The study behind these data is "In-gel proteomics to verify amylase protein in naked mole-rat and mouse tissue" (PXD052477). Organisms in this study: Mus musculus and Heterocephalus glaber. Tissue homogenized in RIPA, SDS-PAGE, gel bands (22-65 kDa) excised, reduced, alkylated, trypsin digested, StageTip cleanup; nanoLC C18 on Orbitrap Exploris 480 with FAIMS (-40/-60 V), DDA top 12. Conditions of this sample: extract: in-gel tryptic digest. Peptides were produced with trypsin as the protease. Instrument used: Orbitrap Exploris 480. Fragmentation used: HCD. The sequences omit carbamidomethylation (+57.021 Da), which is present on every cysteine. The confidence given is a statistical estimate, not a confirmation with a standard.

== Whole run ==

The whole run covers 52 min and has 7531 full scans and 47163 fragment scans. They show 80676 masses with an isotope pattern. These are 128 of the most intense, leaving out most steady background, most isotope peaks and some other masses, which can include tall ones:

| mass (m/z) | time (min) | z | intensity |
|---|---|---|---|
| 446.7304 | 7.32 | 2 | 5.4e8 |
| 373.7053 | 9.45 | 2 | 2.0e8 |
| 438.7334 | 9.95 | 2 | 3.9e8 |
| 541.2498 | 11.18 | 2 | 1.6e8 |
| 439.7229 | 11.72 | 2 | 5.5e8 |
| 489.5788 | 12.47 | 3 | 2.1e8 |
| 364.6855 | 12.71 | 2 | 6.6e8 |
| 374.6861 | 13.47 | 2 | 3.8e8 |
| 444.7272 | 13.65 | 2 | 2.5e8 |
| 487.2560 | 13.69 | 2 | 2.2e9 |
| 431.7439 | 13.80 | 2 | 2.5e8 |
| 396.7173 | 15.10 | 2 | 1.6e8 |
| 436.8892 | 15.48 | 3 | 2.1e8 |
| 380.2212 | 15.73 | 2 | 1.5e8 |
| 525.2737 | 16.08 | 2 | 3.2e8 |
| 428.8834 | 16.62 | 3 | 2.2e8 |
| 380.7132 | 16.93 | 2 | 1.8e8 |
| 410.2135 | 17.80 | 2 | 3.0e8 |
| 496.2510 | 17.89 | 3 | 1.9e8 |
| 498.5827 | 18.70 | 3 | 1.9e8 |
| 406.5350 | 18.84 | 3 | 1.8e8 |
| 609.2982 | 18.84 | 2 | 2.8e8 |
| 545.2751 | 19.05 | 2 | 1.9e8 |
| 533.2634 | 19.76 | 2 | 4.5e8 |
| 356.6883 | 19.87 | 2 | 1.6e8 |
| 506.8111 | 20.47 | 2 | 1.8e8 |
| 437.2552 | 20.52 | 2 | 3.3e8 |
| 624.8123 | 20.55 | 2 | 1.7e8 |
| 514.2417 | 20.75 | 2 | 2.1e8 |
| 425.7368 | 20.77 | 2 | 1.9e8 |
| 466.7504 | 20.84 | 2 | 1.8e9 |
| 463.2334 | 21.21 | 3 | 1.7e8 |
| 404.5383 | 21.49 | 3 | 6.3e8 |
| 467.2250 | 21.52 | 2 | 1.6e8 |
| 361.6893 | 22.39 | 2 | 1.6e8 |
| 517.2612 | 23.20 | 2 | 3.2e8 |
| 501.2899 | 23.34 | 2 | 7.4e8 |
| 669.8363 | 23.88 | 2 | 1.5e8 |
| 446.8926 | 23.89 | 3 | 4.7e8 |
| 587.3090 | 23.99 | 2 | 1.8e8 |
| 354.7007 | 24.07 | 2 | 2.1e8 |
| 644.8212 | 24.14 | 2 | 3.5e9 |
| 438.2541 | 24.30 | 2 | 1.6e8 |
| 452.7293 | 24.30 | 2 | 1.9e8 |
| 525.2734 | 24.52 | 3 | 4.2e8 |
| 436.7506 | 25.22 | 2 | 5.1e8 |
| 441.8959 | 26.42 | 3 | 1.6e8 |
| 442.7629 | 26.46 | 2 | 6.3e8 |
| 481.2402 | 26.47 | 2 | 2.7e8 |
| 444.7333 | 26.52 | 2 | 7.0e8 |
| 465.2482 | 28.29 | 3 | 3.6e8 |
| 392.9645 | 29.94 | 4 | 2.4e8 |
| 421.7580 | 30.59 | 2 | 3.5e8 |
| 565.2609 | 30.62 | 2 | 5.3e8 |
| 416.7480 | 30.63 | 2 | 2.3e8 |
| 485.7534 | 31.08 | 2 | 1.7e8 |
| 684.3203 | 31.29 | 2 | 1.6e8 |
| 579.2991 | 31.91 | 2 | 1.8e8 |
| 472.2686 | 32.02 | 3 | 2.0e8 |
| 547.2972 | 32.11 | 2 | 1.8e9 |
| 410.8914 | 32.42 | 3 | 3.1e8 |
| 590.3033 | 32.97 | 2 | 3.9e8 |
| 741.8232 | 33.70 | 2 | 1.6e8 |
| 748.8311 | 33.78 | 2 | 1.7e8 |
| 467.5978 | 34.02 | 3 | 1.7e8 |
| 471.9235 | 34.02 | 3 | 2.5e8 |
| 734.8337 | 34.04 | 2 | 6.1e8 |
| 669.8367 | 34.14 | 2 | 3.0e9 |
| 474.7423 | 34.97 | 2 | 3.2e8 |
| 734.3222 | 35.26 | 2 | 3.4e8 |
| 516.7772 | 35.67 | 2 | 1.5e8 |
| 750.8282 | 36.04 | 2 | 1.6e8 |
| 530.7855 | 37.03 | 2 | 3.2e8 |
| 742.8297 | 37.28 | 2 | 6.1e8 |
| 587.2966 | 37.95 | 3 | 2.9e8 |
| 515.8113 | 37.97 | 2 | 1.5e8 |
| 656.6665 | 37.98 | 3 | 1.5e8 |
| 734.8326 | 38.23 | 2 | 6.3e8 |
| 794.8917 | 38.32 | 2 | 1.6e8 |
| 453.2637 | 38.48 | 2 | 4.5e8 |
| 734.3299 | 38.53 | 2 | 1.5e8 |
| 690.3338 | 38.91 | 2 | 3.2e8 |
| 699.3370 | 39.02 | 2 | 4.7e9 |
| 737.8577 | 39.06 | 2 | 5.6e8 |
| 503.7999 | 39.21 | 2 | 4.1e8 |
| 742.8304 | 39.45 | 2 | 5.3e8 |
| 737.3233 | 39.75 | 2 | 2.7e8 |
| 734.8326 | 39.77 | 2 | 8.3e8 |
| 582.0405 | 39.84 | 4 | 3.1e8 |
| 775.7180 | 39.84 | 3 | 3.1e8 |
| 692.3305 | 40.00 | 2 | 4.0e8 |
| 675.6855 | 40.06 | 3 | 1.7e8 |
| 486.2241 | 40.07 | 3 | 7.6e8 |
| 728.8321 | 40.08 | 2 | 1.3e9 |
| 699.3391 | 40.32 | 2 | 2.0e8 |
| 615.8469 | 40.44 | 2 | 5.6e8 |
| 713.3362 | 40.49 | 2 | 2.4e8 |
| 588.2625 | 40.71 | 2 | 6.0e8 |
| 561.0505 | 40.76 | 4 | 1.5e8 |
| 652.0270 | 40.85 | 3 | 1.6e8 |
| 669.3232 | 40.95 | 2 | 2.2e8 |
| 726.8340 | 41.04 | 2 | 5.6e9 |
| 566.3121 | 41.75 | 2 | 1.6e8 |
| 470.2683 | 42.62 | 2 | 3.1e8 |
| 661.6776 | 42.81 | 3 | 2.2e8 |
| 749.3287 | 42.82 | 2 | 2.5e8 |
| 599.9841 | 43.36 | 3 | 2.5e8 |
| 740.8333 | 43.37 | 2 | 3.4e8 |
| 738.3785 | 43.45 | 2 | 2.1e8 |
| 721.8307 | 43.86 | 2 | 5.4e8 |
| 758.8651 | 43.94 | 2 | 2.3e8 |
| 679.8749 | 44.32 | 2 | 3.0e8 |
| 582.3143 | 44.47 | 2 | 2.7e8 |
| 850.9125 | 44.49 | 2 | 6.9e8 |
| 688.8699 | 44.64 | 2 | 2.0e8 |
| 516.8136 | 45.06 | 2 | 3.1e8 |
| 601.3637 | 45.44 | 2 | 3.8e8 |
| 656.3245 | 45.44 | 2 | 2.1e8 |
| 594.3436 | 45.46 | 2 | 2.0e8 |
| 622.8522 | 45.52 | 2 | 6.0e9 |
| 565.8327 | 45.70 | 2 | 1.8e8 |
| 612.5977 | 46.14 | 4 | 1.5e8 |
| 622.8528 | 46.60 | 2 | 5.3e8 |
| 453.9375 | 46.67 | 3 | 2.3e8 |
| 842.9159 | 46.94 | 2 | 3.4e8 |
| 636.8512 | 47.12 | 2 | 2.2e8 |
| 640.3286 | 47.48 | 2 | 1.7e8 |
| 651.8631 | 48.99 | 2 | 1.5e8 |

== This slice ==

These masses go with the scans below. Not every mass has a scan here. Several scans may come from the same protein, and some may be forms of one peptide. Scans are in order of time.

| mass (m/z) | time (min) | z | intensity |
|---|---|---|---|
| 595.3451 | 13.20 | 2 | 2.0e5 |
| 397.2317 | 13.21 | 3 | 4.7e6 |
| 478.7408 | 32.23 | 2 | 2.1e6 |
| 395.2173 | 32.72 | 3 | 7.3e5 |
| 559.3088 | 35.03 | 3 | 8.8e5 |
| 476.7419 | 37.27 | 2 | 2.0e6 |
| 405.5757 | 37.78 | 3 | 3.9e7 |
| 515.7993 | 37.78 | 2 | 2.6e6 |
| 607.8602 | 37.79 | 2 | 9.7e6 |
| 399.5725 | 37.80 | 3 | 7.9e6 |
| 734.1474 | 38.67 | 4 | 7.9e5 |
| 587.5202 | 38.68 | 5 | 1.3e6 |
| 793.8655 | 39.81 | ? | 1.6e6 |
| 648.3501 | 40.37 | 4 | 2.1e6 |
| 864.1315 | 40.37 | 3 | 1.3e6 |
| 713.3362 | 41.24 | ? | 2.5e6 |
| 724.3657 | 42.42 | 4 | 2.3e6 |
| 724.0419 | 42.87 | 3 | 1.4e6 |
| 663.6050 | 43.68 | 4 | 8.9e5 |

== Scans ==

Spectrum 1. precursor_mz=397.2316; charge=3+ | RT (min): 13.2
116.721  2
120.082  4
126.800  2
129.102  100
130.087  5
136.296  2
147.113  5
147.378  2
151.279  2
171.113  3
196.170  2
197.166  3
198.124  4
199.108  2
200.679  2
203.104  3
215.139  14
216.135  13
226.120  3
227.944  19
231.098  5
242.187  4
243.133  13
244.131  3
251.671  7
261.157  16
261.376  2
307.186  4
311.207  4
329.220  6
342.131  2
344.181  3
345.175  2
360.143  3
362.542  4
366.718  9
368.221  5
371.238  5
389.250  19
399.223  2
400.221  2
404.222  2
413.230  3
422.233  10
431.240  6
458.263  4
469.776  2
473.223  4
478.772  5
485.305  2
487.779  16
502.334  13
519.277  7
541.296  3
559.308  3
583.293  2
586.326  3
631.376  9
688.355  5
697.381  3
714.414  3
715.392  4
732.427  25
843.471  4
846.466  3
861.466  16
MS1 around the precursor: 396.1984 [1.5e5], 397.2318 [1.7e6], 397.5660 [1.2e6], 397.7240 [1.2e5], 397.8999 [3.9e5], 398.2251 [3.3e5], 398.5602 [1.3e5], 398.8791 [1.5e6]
Matched peaks:
y1+ +K	147.113
y2+ +N	261.157
y3+ +K	389.250
y4+ +I	502.334
y4++	251.671
y5+ +E	631.376
y6+ +T	732.427
y6++	366.718
y7+ +E	861.466
y7++	431.240
y8++ +I	487.779
y9+++ +K	368.221
b2+ +SK	216.135
b3+ +I	329.220
b4+ +E	458.263
b5+ +T	559.308
b6+ +E	688.355
y1-H2O+	129.102
y1-NH3+	130.087
y2-NH3+	244.131
y3-H2O+	371.238
y4-NH3+	485.305
y5-H2O++	307.186
y6-H2O+	714.414
y6-NH3+	715.392
y7-H2O+	843.471
y7-H2O++	422.233
y8-H2O++	478.772
b2-H2O+	198.124
b2-NH3+	199.108
b3-H2O+	311.207
b5-H2O+	541.296
int ET-CO	203.104
int IE-CO	215.139
int ET	231.098
int KI	242.187
int IE	243.133
int ETE-H2O	342.131
int IET	344.181
int ETE	360.143
int IETE	473.223
Match: SKIETEIKNK
Estimated confidence: 75%
Runners-up: SKIETELKNK [25%]
These differ only by I and L, which have the same mass.
Source protein: Calcyclin-binding protein (CACYBP, A0A0N8ESL5, Heterocephalus glaber)

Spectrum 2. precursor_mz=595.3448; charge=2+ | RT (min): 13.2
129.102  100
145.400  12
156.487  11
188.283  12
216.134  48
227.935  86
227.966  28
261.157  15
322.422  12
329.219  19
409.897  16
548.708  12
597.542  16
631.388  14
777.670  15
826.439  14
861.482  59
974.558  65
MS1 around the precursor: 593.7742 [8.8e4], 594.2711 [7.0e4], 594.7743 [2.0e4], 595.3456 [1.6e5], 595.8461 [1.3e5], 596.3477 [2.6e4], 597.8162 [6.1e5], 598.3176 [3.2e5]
Matched peaks:
y2+ +NK	261.157
y5+ +EIK	631.388
y7+ +ET	861.482
y8+ +I	974.558
b2+ +SK	216.134
b3+ +I	329.219
y1-H2O+	129.102
Match: SKIETEIKNK
Estimated confidence: 65%
Runners-up: SKIETELKNK [25%]
These differ only by I and L, which have the same mass.
Source protein: Calcyclin-binding protein (CACYBP, A0A0N8ESL5, Heterocephalus glaber)

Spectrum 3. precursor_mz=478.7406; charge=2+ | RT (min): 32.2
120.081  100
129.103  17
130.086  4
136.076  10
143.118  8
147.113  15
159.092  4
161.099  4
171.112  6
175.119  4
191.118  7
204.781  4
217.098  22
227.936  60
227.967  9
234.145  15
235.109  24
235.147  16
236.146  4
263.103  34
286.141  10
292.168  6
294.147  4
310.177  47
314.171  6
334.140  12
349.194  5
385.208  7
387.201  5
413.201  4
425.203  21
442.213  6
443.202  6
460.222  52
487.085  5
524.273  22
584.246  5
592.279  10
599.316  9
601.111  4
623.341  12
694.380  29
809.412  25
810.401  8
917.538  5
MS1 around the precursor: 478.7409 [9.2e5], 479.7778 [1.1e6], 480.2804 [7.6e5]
Matched peaks:
y1+ +K	147.113
y2+ +Y	310.177
y3+ +D	425.203
y4+ +V	524.273
y5+ +V	623.341
y6+ +A	694.380
y7+ +D	809.412
b2+ +FD	263.103
b3+ +A	334.140
y1-H2O+	129.103
y1-NH3+	130.086
y2-H2O+	292.168
a2+	235.109
int AV-CO	143.118
int AV	171.112
int DAV	286.141
int VVD	314.171
int DAVV	385.208
imm. F	120.081
imm. Y	136.076
Match: FDAVVDYK
Estimated confidence: 99%
Source protein: Estradiol 17-beta-dehydrogenase 11 (HSD17B11, G5BSU9, Heterocephalus glaber)

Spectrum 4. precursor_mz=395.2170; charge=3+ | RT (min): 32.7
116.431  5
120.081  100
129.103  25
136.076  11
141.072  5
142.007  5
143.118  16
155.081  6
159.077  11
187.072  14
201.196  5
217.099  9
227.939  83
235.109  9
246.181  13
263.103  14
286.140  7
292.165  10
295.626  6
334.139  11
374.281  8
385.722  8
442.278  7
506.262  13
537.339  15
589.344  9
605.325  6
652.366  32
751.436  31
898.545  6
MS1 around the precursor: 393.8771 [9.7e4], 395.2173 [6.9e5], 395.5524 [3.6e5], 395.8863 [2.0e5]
Relative to scan 3, this peptide measures about 227.16 Da heavier. Recurring here: scan 3's b2+ and b3+. Moved by the same mass: that scan's y1+ to 374.281 (y3+ here), y2+ to 537.339 (y4+ here), y3+ to 652.366 (y5+ here), y4+ to 751.436 (y6+ here).
Matched peaks:
y2+ +VK	246.181
y3+ +K	374.281
y4+ +Y	537.339
y5+ +D	652.366
y6+ +V	751.436
b2+ +FD	263.103
b3+ +A	334.139
y1-H2O+	129.103
a2+	235.109
int DA-CO	159.077
int DA	187.072
int DAV	286.140
int YK	292.165
int VDYK	506.262
imm. F	120.081
imm. Y	136.076
Match: FDAVVDYKVK
Estimated confidence: 99%
Source protein: Estradiol 17-beta-dehydrogenase 11 (HSD17B11, G5BSU9, Heterocephalus glaber)

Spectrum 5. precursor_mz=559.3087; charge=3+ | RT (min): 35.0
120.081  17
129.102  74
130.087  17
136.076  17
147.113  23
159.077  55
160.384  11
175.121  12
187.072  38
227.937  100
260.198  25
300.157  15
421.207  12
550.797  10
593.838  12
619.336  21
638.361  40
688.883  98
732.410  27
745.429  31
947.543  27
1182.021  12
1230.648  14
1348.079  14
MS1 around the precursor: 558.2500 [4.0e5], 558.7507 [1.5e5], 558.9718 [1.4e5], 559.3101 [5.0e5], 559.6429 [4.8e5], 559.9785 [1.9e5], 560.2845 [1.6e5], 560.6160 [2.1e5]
Matched peaks:
y1+ +K	147.113
y2+ +I	260.198
y5+ +ETE	619.336
y6+ +I	732.410
y8+ +SK	947.543
y11++ +AEK	638.361
y12++ +T	688.883
y13++ +L	745.429
b2+ +DA	187.072
b3+ +L	300.157
y1-H2O+	129.102
y1-NH3+	130.087
y10-H2O++	593.838
a2+	159.077
Match: DALTAEKSKIETEIK
Estimated confidence: 99%
Source protein: Calcyclin-binding protein (CACYBP, A0A0N8ESL5, Heterocephalus glaber)

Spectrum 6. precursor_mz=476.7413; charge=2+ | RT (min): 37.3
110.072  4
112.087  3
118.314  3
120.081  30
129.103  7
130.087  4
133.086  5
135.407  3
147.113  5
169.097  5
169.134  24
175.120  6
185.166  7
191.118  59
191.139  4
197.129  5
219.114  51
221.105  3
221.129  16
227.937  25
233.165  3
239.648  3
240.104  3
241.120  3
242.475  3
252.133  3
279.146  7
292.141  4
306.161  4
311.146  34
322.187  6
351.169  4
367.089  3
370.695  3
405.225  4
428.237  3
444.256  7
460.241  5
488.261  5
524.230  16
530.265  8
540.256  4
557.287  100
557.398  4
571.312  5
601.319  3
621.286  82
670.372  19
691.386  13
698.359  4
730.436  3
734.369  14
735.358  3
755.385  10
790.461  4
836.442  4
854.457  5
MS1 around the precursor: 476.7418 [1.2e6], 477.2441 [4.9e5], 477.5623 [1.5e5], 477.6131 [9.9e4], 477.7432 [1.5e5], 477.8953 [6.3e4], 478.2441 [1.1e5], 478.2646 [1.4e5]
Matched peaks:
y1+ +R	175.120
y2+ +M	306.161
y4+ +AM(ox)	524.230
y5+ +P	621.286
y5++	311.146
y6+ +L	734.369
b2+ +AF	219.114
y5-CH4SO+	557.287
y5-CH4SO++	279.146
y6-CH4SO+	670.372
a2+	191.118
int PA	169.097
imm. R-NH3	112.087
imm. F	120.081
Match: AFLPAM(ox)MR
Estimated confidence: 90%
Runners-up: AFLPAMM(ox)R [5%]
Too few site-determining ions to place the modification firmly.
Source protein: Estradiol 17-beta-dehydrogenase 11 (HSD17B11, G5BSU9, Heterocephalus glaber)

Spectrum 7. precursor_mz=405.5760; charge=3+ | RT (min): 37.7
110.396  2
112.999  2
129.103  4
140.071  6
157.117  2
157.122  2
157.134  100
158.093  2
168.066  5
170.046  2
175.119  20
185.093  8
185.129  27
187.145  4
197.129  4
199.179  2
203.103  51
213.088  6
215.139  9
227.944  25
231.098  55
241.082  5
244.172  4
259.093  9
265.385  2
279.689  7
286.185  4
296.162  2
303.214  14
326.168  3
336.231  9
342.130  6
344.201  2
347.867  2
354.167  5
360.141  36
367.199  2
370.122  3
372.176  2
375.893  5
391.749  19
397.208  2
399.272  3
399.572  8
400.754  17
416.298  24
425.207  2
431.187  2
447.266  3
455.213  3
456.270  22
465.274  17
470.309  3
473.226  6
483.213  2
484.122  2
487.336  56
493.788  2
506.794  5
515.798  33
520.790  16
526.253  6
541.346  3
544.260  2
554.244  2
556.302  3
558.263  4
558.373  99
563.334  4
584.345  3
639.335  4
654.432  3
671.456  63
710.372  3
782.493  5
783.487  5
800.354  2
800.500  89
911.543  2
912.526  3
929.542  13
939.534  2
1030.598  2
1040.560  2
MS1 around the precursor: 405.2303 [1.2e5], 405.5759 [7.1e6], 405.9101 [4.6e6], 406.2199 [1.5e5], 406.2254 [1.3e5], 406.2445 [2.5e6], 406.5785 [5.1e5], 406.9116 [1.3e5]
Matched peaks:
y1+ +R	175.119
y2+ +K	303.214
y3+ +L	416.298
y4+ +A	487.336
y4++	244.172
y5+ +A	558.373
y5++	279.689
y6+ +L	671.456
y6++	336.231
y7+ +E	800.500
y7++	400.754
y8+ +E	929.542
y8++	465.274
y9+ +T	1030.598
y9++	515.798
y9+++	344.201
b2+ +AL	185.129
b5+ +TEE	544.260
y1-NH3+	158.093
y2-NH3+	286.185
y3-NH3+	399.272
y4-NH3+	470.309
y5-NH3+	541.346
y6-NH3+	654.432
y7-H2O+	782.493
y7-H2O++	391.749
y8-H2O++	456.270
y9-H2O++	506.794
y10-H2O++	563.334
b4-H2O+	397.208
b5-H2O+	526.253
b6-H2O+	639.335
b7-H2O+	710.372
a2+	157.134
parent-H2O+++	399.572
int LT-CO	187.145
int LT-H2O	197.129
int TE-CO	203.103
int TE-H2O	213.088
int LT	215.139
int TE	231.098
int EE-H2O	241.082
int EE	259.093
int TEE-H2O	342.130
int EEL-H2O	354.167
int TEE	360.141
int EEL	372.176
int LTEE	473.226
Match: ALTEELAALKR
Estimated confidence: 99%
Source protein: Estradiol 17-beta-dehydrogenase 11 (HSD17B11, G5BSU9, Heterocephalus glaber)

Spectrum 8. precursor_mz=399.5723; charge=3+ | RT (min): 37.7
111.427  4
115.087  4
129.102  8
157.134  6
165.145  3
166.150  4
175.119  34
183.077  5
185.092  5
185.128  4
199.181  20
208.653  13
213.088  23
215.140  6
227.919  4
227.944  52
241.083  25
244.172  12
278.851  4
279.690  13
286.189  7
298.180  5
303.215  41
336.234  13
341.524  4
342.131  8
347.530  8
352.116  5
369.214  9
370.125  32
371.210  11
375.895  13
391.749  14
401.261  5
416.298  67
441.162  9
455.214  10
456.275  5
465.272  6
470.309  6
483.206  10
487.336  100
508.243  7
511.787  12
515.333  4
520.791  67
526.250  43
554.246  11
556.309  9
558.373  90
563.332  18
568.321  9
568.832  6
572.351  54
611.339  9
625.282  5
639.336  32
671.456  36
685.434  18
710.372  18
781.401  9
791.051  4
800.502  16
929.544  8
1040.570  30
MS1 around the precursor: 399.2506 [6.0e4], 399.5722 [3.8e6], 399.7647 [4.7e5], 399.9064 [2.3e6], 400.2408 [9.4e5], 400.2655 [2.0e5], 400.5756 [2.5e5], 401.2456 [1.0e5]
Against scan 7, this peptide measures about 18.01 Da lighter. The peaks in common include scan 7's y4++, y5+, y5++, y6+, y6++, y7+, y8+ and y8++. Shifted by that mass: that scan's b5+ to 526.250.
Matched peaks:
y1+ +R	175.119
y2+ +K	303.215
y3+ +L	416.298
y3++	208.653
y4+ +A	487.336
y4++	244.172
y5+ +A	558.373
y5++	279.690
y6+ +L	671.456
y6++	336.234
y7+ +E	800.502
y8+ +E	929.544
y8++	465.272
y10++ +LT(-h2o)	563.332
y10+++	375.895
b2+ +AL	185.128
b5+ +T(-h2o)EE	526.250
b6+ +L	639.336
b7+ +A	710.372
y2-NH3+	286.189
y4-NH3+	470.309
y7-H2O++	391.749
y8-H2O++	456.275
b5-H2O+	508.243
a2+	157.134
a6+	611.339
int T(-h2o)E-CO	185.092
int T(-h2o)E	213.088
int T(-h2o)EE	342.131
int LT(-h2o)EE	455.214
Match: ALT(-h2o)EELAALKR
Estimated confidence: 85%
Source protein: Estradiol 17-beta-dehydrogenase 11 (HSD17B11, G5BSU9, Heterocephalus glaber)

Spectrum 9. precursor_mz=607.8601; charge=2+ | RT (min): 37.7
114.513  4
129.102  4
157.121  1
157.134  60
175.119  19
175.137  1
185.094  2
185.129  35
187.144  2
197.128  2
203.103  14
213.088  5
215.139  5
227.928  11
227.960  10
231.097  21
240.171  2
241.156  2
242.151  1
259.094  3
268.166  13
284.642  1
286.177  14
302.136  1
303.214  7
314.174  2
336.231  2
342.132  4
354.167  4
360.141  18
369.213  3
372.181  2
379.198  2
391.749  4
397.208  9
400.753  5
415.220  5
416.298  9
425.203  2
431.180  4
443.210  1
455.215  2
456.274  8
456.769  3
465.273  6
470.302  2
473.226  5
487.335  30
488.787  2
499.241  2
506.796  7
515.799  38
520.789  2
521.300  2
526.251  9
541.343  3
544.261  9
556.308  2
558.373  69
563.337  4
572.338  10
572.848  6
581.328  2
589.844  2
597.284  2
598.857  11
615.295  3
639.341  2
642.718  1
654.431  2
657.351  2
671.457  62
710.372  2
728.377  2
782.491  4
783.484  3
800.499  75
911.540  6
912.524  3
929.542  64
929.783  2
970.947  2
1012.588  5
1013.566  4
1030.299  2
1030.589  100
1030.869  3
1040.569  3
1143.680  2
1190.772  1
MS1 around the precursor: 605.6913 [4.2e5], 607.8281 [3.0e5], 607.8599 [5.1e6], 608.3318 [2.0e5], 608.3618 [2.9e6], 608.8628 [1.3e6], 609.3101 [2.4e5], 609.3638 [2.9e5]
The same neutral mass as scan 7, at another charge and at about the same time. The peaks in common include that scan's y6+, y6++, y7+, y7++, y8+, y8++, y9+ and y9++.
Matched peaks:
y1+ +R	175.119
y2+ +K	303.214
y3+ +L	416.298
y4+ +A	487.335
y5+ +A	558.373
y6+ +L	671.457
y6++	336.231
y7+ +E	800.499
y7++	400.753
y8+ +E	929.542
y8++	465.273
y9+ +T	1030.589
y9++	515.799
y10+ +L	1143.680
y10++	572.338
b2+ +AL	185.129
b3+ +T	286.177
b4+ +E	415.220
b5+ +E	544.261
b6+ +L	657.351
b7+ +A	728.377
y5-NH3+	541.343
y6-NH3+	654.431
y7-H2O+	782.491
y7-H2O++	391.749
y8-H2O+	911.540
y8-H2O++	456.274
y9-H2O+	1012.588
y9-NH3+	1013.566
y9-H2O++	506.796
y10-H2O++	563.337
b3-H2O+	268.166
b4-H2O+	397.208
b5-H2O+	526.251
b6-H2O+	639.341
b7-H2O+	710.372
a2+	157.134
parent-H2O++	598.857
int LT-CO	187.144
int LT-H2O	197.128
int TE-CO	203.103
int TE-H2O	213.088
int LT	215.139
int TE	231.097
int EE	259.094
int ELA	314.174
int TEE-H2O	342.132
int TEE	360.141
int EELA	443.210
int LTEE	473.226
Match: ALTEELAALKR
Estimated confidence: 99%
Source protein: Estradiol 17-beta-dehydrogenase 11 (HSD17B11, G5BSU9, Heterocephalus glaber)

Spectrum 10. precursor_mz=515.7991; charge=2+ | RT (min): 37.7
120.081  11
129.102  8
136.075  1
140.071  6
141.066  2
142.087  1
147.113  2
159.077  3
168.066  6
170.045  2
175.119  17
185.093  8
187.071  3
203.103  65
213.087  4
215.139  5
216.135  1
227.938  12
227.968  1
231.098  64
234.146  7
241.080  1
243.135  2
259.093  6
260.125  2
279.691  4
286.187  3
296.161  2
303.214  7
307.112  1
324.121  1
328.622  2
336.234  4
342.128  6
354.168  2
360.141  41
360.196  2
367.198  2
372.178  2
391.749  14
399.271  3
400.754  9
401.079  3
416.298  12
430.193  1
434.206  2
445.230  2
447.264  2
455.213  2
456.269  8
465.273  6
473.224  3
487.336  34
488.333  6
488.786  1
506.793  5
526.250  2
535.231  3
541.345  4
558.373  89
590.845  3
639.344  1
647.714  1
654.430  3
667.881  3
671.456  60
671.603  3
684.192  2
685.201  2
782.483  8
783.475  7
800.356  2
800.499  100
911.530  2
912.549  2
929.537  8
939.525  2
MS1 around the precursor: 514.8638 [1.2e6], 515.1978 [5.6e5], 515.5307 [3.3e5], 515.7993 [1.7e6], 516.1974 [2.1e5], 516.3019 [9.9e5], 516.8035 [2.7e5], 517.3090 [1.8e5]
Against scan 9, this peptide measures about 184.12 Da lighter. The two peak together, so the shorter may have broken off the longer in the ion source. Recurring here: that scan's y4+, y5+, y6+, y6++, y7+, y7++, y8+ and y8++. Shifted by that mass: scan 9's b4+ to 231.098 (b2+ here), b5+ to 360.141 (b3+ here), b6+ to 473.224 (b4+ here).
Matched peaks:
y1+ +R	175.119
y2+ +K	303.214
y3+ +L	416.298
y4+ +A	487.336
y5+ +A	558.373
y5++	279.691
y6+ +L	671.456
y6++	336.234
y7+ +E	800.499
y7++	400.754
y8+ +E	929.537
y8++	465.273
b2+ +TE	231.098
b3+ +E	360.141
b4+ +L	473.224
y2-NH3+	286.187
y3-NH3+	399.271
y5-NH3+	541.345
y6-NH3+	654.430
y7-H2O+	782.483
y7-NH3+	783.475
y7-H2O++	391.749
y8-H2O+	911.530
y8-H2O++	456.269
b2-H2O+	213.087
b3-H2O+	342.128
b4-H2O+	455.213
b5-H2O+	526.250
a2+	203.103
a4+	445.230
parent-H2O++	506.793
int EL-CO	215.139
int EE-H2O	241.080
int EL	243.135
int EE	259.093
int EEL-H2O	354.168
int EEL	372.178
Match: TEELAALKR
Estimated confidence: 99%
Source protein: Estradiol 17-beta-dehydrogenase 11 (HSD17B11, G5BSU9, Heterocephalus glaber)

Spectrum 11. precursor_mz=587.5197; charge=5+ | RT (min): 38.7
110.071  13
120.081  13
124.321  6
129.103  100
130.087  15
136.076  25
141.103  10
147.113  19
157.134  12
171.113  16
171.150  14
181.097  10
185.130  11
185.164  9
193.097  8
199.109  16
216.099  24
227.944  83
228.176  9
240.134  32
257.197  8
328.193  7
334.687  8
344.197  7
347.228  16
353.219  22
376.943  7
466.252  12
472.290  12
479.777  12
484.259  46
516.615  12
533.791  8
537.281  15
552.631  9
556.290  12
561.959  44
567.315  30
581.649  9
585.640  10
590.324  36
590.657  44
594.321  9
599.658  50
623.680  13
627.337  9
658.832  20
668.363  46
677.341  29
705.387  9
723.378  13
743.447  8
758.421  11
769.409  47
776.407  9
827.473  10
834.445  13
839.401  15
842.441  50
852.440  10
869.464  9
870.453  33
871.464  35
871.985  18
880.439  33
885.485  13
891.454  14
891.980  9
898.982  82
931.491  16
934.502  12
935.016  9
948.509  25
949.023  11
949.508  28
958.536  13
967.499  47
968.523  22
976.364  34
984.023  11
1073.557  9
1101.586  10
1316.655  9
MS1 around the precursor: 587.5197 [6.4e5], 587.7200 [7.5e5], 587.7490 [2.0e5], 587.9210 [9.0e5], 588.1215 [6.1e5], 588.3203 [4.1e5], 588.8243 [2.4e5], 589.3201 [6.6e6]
Matched peaks:
y1+ +K	147.113
y3+ +TV	347.228
y5+ +GY	567.315
y6+ +T	668.363
y6++	334.687
y7+ +T	769.409
y8+ +T	870.453
y9+ +P	967.499
y9++	484.259
y26+++	949.508
b2+ +SQ	216.099
b3+ +K	344.197
b4+ +K	472.290
b8+	958.536
b8++	479.777
b9+ +D	1073.557
b9++	537.281
b11+ +NE	1316.655
b11++	658.832
b15++	842.441
b15+++	561.959
b16++ +L	898.982
b16+++	599.658
b17++ +V	948.509
b18++ +A	984.023
y1-H2O+	129.103
y1-NH3+	130.087
y8-H2O+	852.440
int AL-CO	157.134
int VA	171.113
int PT-H2O	181.097
int AL	185.130
int PT	199.109
int PAA	240.134
int KK	257.197
int PAAL	353.219
imm. F	120.081
imm. Y	136.076
y8+ M+1	871.464
Match: SQKKPEFLDNEKPAALVAPTTTGYTVK
Estimated confidence: 99%
Source protein: Calcyclin-binding protein (CACYBP, A0A0N8ESL5, Heterocephalus glaber)

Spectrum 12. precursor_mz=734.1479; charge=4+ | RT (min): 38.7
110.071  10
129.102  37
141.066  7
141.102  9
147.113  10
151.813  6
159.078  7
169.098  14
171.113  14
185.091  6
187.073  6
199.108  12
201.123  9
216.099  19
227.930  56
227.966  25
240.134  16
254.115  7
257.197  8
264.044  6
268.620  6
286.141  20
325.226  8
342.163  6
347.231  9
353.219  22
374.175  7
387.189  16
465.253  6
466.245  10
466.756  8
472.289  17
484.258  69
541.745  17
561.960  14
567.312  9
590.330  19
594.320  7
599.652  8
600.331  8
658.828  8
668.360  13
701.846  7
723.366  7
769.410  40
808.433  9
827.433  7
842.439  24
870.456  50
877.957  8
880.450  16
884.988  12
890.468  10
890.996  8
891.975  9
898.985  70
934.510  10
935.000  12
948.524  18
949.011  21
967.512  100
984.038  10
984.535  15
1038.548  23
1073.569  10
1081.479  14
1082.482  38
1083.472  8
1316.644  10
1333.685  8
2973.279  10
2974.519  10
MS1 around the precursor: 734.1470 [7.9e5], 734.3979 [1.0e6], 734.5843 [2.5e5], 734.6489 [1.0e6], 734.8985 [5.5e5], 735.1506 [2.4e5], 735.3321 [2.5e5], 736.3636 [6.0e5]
The same neutral mass as scan 11, in a different charge state and at about the same time. Recurring here: scan 11's y1+, y3+, y5+, y6+, y7+, y8+, y9+ and y9++.
Matched peaks:
y1+ +K	147.113
y3+ +TV	347.231
y5+ +GY	567.312
y6+ +T	668.360
y7+ +T	769.410
y8+ +T	870.456
y9+ +P	967.512
y9++	484.258
y10+ +A	1038.548
b2+ +SQ	216.099
b4+ +KK	472.289
b9+	1073.569
b11+ +NE	1316.644
b11++	658.828
b15++	842.439
b15+++	561.960
b16++ +L	898.985
b16+++	599.652
b17++ +V	948.524
b18++ +A	984.038
y1-H2O+	129.102
b7-H2O+	827.433
b16-NH3++	890.468
int TG-H2O	141.066
int PA-CO	141.102
int TG	159.078
int PA	169.098
int VA	171.113
int PT	199.108
int TV	201.123
int PAA	240.134
int KK	257.197
int PAAL	353.219
int PEF	374.175
b18++ M+1	984.535
Match: SQKKPEFLDNEKPAALVAPTTTGYTVK
Estimated confidence: 99%
Source protein: Calcyclin-binding protein (CACYBP, A0A0N8ESL5, Heterocephalus glaber)

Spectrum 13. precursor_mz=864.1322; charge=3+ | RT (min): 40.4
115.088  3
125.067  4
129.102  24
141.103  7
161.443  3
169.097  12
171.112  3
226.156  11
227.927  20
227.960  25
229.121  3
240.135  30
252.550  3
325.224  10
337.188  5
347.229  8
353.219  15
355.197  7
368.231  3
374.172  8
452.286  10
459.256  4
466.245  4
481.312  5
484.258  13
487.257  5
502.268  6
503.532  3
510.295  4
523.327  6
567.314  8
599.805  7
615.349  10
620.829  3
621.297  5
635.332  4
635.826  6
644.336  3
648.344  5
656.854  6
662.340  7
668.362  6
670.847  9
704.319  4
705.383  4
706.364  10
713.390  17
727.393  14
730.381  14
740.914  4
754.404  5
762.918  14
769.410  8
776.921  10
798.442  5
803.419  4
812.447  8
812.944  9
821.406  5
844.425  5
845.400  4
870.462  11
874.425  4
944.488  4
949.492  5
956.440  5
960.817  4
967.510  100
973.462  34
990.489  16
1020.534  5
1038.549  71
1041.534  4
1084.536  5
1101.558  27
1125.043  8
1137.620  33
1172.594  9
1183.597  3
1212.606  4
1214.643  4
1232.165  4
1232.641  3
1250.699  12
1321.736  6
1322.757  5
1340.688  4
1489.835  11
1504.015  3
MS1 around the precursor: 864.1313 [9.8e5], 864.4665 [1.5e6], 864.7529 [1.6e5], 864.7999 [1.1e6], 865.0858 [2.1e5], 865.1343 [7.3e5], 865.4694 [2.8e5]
Against scan 11, this peptide measures about 343.19 Da lighter. Shared peaks include that scan's y3+, y5+, y6+, y7+, y8+, y9+ and y9++. Shifted by that mass, divided by the ion's charge: scan 11's b8+ to 615.349 (b5+ here), b9+ to 730.381 (b6+ here), b11+ to 973.462 (b8+ here), b15++ to 670.847 (b12++ here), b16++ to 727.393 (b13++ here).
Matched peaks:
y3+ +TVK	347.229
y4+ +Y	510.295
y5+ +G	567.314
y6+ +T	668.362
y7+ +T	769.410
y8+ +T	870.462
y9+ +P	967.510
y9++	484.258
y10+ +A	1038.549
y11+ +V	1137.620
y12+ +L	1250.699
y13+ +A	1321.736
y15+ +PA	1489.835
b2+ +KP	226.156
b3+ +E	355.197
b4+ +F	502.268
b5+ +L	615.349
b6+ +D	730.381
b7+ +N	844.425
b8+ +E	973.462
b9+ +K	1101.558
b10++ +P	599.805
b11++ +A	635.332
b12+ +A	1340.688
b12++	670.847
b13++ +L	727.393
b14++ +V	776.921
b15++ +A	812.447
y1-H2O+	129.102
y9-H2O+	949.492
y10-H2O+	1020.534
b3-H2O+	337.188
b3-H2O++	169.097
b8-NH3+	956.440
b9-NH3+	1084.536
b12-NH3++	662.340
int VA	171.112
int LD	229.121
int PAA	240.135
int PAAL	353.219
int KPAA	368.231
int PEF	374.172
int PAALV	452.286
int PEFL	487.257
int PAALVA	523.327
b15++ M+1	812.944
Match: KPEFLDNEKPAALVAPTTTGYTVK
Estimated confidence: 99%
Source protein: Calcyclin-binding protein (CACYBP, A0A0N8ESL5, Heterocephalus glaber)

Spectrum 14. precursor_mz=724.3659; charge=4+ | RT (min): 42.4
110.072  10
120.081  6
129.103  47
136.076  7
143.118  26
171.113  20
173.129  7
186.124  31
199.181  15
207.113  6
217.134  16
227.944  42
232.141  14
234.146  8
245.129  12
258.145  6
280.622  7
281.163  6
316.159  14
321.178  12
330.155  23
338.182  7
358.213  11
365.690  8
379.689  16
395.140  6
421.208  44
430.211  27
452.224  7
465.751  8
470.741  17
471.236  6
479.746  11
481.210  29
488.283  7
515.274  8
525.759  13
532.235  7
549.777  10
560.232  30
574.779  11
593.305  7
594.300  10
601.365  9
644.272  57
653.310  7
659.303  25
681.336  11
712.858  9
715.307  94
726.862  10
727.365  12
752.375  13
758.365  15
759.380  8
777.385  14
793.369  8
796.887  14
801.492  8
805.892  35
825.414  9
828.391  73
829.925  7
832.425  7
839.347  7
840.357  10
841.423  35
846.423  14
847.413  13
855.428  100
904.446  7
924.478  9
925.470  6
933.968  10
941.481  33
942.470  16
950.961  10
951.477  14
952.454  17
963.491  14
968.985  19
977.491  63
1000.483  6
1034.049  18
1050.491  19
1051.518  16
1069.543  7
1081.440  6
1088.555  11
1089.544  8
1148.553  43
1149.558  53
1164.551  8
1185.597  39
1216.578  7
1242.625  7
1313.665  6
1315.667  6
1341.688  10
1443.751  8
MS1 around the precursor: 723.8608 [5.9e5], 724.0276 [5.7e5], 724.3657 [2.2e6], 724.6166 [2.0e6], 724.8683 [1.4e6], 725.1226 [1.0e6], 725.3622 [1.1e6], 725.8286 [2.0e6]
Matched peaks:
y2+ +SK	234.146
y3+ +S	321.178
y4+ +C	481.210
y5+ +Y	644.272
y6+ +A	715.307
y7+ +L	828.391
y8+ +L	941.481
y8++	471.236
y9+ +F	1088.555
y10+ +P	1185.597
y10++	593.305
y12+ +GV	1341.688
y19++	968.985
b5+	560.232
b5++	280.622
b6+ +V	659.303
b6++	330.155
b7+ +V	758.365
b7++	379.689
b8++ +T	430.211
b9++ +V	479.746
b10++ +A	515.274
b12++ +SA	594.300
b14+ +AG	1315.667
b15++ +H	726.862
b16++ +T	777.385
b17++ +G	805.892
b18++ +V	855.428
b20++ +PF	977.491
b21++ +L	1034.049
y1-H2O+	129.103
y13-H2O++	712.858
b8-H2O++	421.208
b9-H2O++	470.741
b11-H2O++	549.777
b17-H2O++	796.887
b18-H2O++	846.423
a5+	532.235
int VA-CO	143.118
int VA	171.113
int PF-CO	217.134
int PF	245.129
int VAS	258.145
int PFL	358.213
int AYC	395.140
imm. H	110.072
imm. F	120.081
imm. Y	136.076
b15++ M+1	727.365
Match: NNHGHVVTVASAAGHTGVPFLLAYCSSK
Estimated confidence: 99%
Source protein: Estradiol 17-beta-dehydrogenase 11 (HSD17B11, G5BSU9, Heterocephalus glaber)

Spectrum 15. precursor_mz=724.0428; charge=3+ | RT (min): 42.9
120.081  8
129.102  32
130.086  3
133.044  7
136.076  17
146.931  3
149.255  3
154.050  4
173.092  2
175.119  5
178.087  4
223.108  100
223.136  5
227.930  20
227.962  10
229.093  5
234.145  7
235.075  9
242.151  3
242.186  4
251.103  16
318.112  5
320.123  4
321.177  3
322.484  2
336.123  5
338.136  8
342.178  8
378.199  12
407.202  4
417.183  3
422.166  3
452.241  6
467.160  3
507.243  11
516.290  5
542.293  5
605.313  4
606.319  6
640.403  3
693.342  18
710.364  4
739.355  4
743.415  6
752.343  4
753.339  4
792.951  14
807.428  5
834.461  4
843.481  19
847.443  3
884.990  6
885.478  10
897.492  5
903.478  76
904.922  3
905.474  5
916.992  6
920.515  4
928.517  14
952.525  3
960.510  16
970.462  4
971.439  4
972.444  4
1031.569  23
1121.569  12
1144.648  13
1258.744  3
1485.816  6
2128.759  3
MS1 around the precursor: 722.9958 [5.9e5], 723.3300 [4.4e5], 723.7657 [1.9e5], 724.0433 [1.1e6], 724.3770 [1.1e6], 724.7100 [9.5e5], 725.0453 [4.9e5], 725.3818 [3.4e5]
Matched peaks:
y2+ +SK	234.145
y3+ +S	321.177
y4+ +G	378.199
y5+ +E	507.243
y6+ +V	606.319
y7+ +S	693.342
y9+ +PI	903.478
y9++	452.241
y10+ +K	1031.569
y10++	516.290
y11+ +L	1144.648
y14+ +NNL	1485.816
y14++	743.415
y15++ +V	792.951
y16++ +T	843.481
y17++ +M(ox)	916.992
y18++ +S	960.510
b2+ +SY	251.103
b3+ +S	338.136
y1-H2O+	129.102
y1-NH3+	130.086
y9-H2O+	885.478
y16-H2O++	834.461
y17-CH4SO++	884.990
y18-CH4SO++	928.517
b3-H2O+	320.123
b4-H2O+	467.160
a2+	223.108
int NN	229.093
int SM(ox)	235.075
int LK	242.186
int SM(ox)T-H2O	318.112
int SM(ox)T	336.123
int NNL	342.178
imm. Y	136.076
Match: SYSM(ox)TVNNLLKPISVEGSSK
Estimated confidence: 99%
Source protein: Calcyclin-binding protein (CACYBP, A0A0N8ESL5, Heterocephalus glaber)

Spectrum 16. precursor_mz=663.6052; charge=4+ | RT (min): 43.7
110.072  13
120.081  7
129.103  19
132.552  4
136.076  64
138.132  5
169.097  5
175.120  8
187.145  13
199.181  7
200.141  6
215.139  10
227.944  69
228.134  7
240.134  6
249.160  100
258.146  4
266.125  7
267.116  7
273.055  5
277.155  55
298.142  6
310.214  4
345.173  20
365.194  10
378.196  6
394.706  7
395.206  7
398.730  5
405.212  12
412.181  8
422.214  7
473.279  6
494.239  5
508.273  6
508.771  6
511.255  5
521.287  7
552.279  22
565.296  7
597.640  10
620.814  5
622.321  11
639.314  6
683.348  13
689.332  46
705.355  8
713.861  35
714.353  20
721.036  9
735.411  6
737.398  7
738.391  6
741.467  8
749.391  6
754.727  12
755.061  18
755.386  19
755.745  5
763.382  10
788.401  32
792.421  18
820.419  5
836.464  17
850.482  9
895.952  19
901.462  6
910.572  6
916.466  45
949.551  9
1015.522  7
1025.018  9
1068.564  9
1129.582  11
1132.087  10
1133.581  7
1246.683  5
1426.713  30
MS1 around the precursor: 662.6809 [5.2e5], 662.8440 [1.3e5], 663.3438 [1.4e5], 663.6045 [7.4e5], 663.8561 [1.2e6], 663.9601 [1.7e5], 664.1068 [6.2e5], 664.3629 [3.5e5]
Matched peaks:
y1+ +R	175.120
y3+ +TE	405.212
y4+ +F	552.279
y5+ +H	689.332
y5++	345.173
y6+ +V	788.401
y6++	394.706
y7+ +Q	916.466
y8+ +V	1015.522
y8++	508.273
y9+ +N	1129.582
y9++	565.296
y12+ +PAE	1426.713
y12++	713.861
y13++ +V	763.382
y15++ +HQ	895.952
y15+++	597.640
y18+++ +TGV	683.348
y19+++ +L	721.036
y20+++ +T	754.727
y21+++ +I	792.421
b2+ +IY	277.155
y10-H2O++	620.814
y12-NH3++	705.355
b4-H2O+	473.279
a2+	249.160
int PA	169.097
int IT-CO	187.145
int QV-CO	200.141
int IT	215.139
int QV	228.134
int TGV-H2O	240.134
int TGV	258.146
int HQ	266.125
int PAE	298.142
int VHQ	365.194
int TGVH	395.206
int PAEN	412.181
int GVHQ	422.214
int PAENV	511.255
int PAENVQ	639.314
imm. H	110.072
imm. F	120.081
imm. Y	136.076
y8++ M+1	508.771
y20+++ M+1	755.061
Match: IYITLTGVHQVPAENVQVHFTER
Estimated confidence: 99%
Source protein: Calcyclin-binding protein (CACYBP, A0A0N8ESL5, Heterocephalus glaber)

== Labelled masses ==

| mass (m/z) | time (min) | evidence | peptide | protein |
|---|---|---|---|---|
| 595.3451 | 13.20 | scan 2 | SKIETEIKNK (I or L uncertain) | CACYBP |
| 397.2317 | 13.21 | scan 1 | SKIETEIKNK (I or L uncertain) | CACYBP |
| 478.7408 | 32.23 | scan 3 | FDAVVDYK | HSD17B11 |
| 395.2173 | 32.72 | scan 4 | FDAVVDYKVK | HSD17B11 |
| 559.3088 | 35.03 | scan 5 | DALTAEKSKIETEIK | CACYBP |
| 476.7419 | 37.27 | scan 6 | AFLPAM(ox)MR (site uncertain) | HSD17B11 |
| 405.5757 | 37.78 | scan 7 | ALTEELAALKR | HSD17B11 |
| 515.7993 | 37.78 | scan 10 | TEELAALKR | HSD17B11 |
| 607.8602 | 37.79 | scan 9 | ALTEELAALKR | HSD17B11 |
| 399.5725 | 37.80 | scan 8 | ALT(-h2o)EELAALKR | HSD17B11 |
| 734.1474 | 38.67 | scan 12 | SQKKPEFLDNEKPAALVAPTTTGYTVK | CACYBP |
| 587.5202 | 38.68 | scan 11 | SQKKPEFLDNEKPAALVAPTTTGYTVK | CACYBP |
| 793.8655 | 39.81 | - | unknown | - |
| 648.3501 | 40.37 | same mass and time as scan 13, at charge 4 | KPEFLDNEKPAALVAPTTTGYTVK | CACYBP |
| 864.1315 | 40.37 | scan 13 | KPEFLDNEKPAALVAPTTTGYTVK | CACYBP |
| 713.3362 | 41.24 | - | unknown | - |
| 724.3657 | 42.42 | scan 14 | NNHGHVVTVASAAGHTGVPFLLAYCSSK | HSD17B11 |
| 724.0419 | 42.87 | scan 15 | SYSM(ox)TVNNLLKPISVEGSSK | CACYBP |
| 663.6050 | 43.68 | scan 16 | IYITLTGVHQVPAENVQVHFTER | CACYBP |

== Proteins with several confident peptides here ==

- Scans 1, 2, 5, 11, 12, 13, 15 and 16: 6 peptides of Calcyclin-binding protein (CACYBP, A0A0N8ESL5, Heterocephalus glaber). These scans cover residues 29-45, 50-76, 91-113 and 126-145 of its 230 residues.
- Scans 3, 4, 6, 7, 8, 9, 10 and 14: 6 peptides of Estradiol 17-beta-dehydrogenase 11 (HSD17B11, G5BSU9, Heterocephalus glaber). These scans cover residues 154-189, 198-208 and 289-298 of its 300 residues.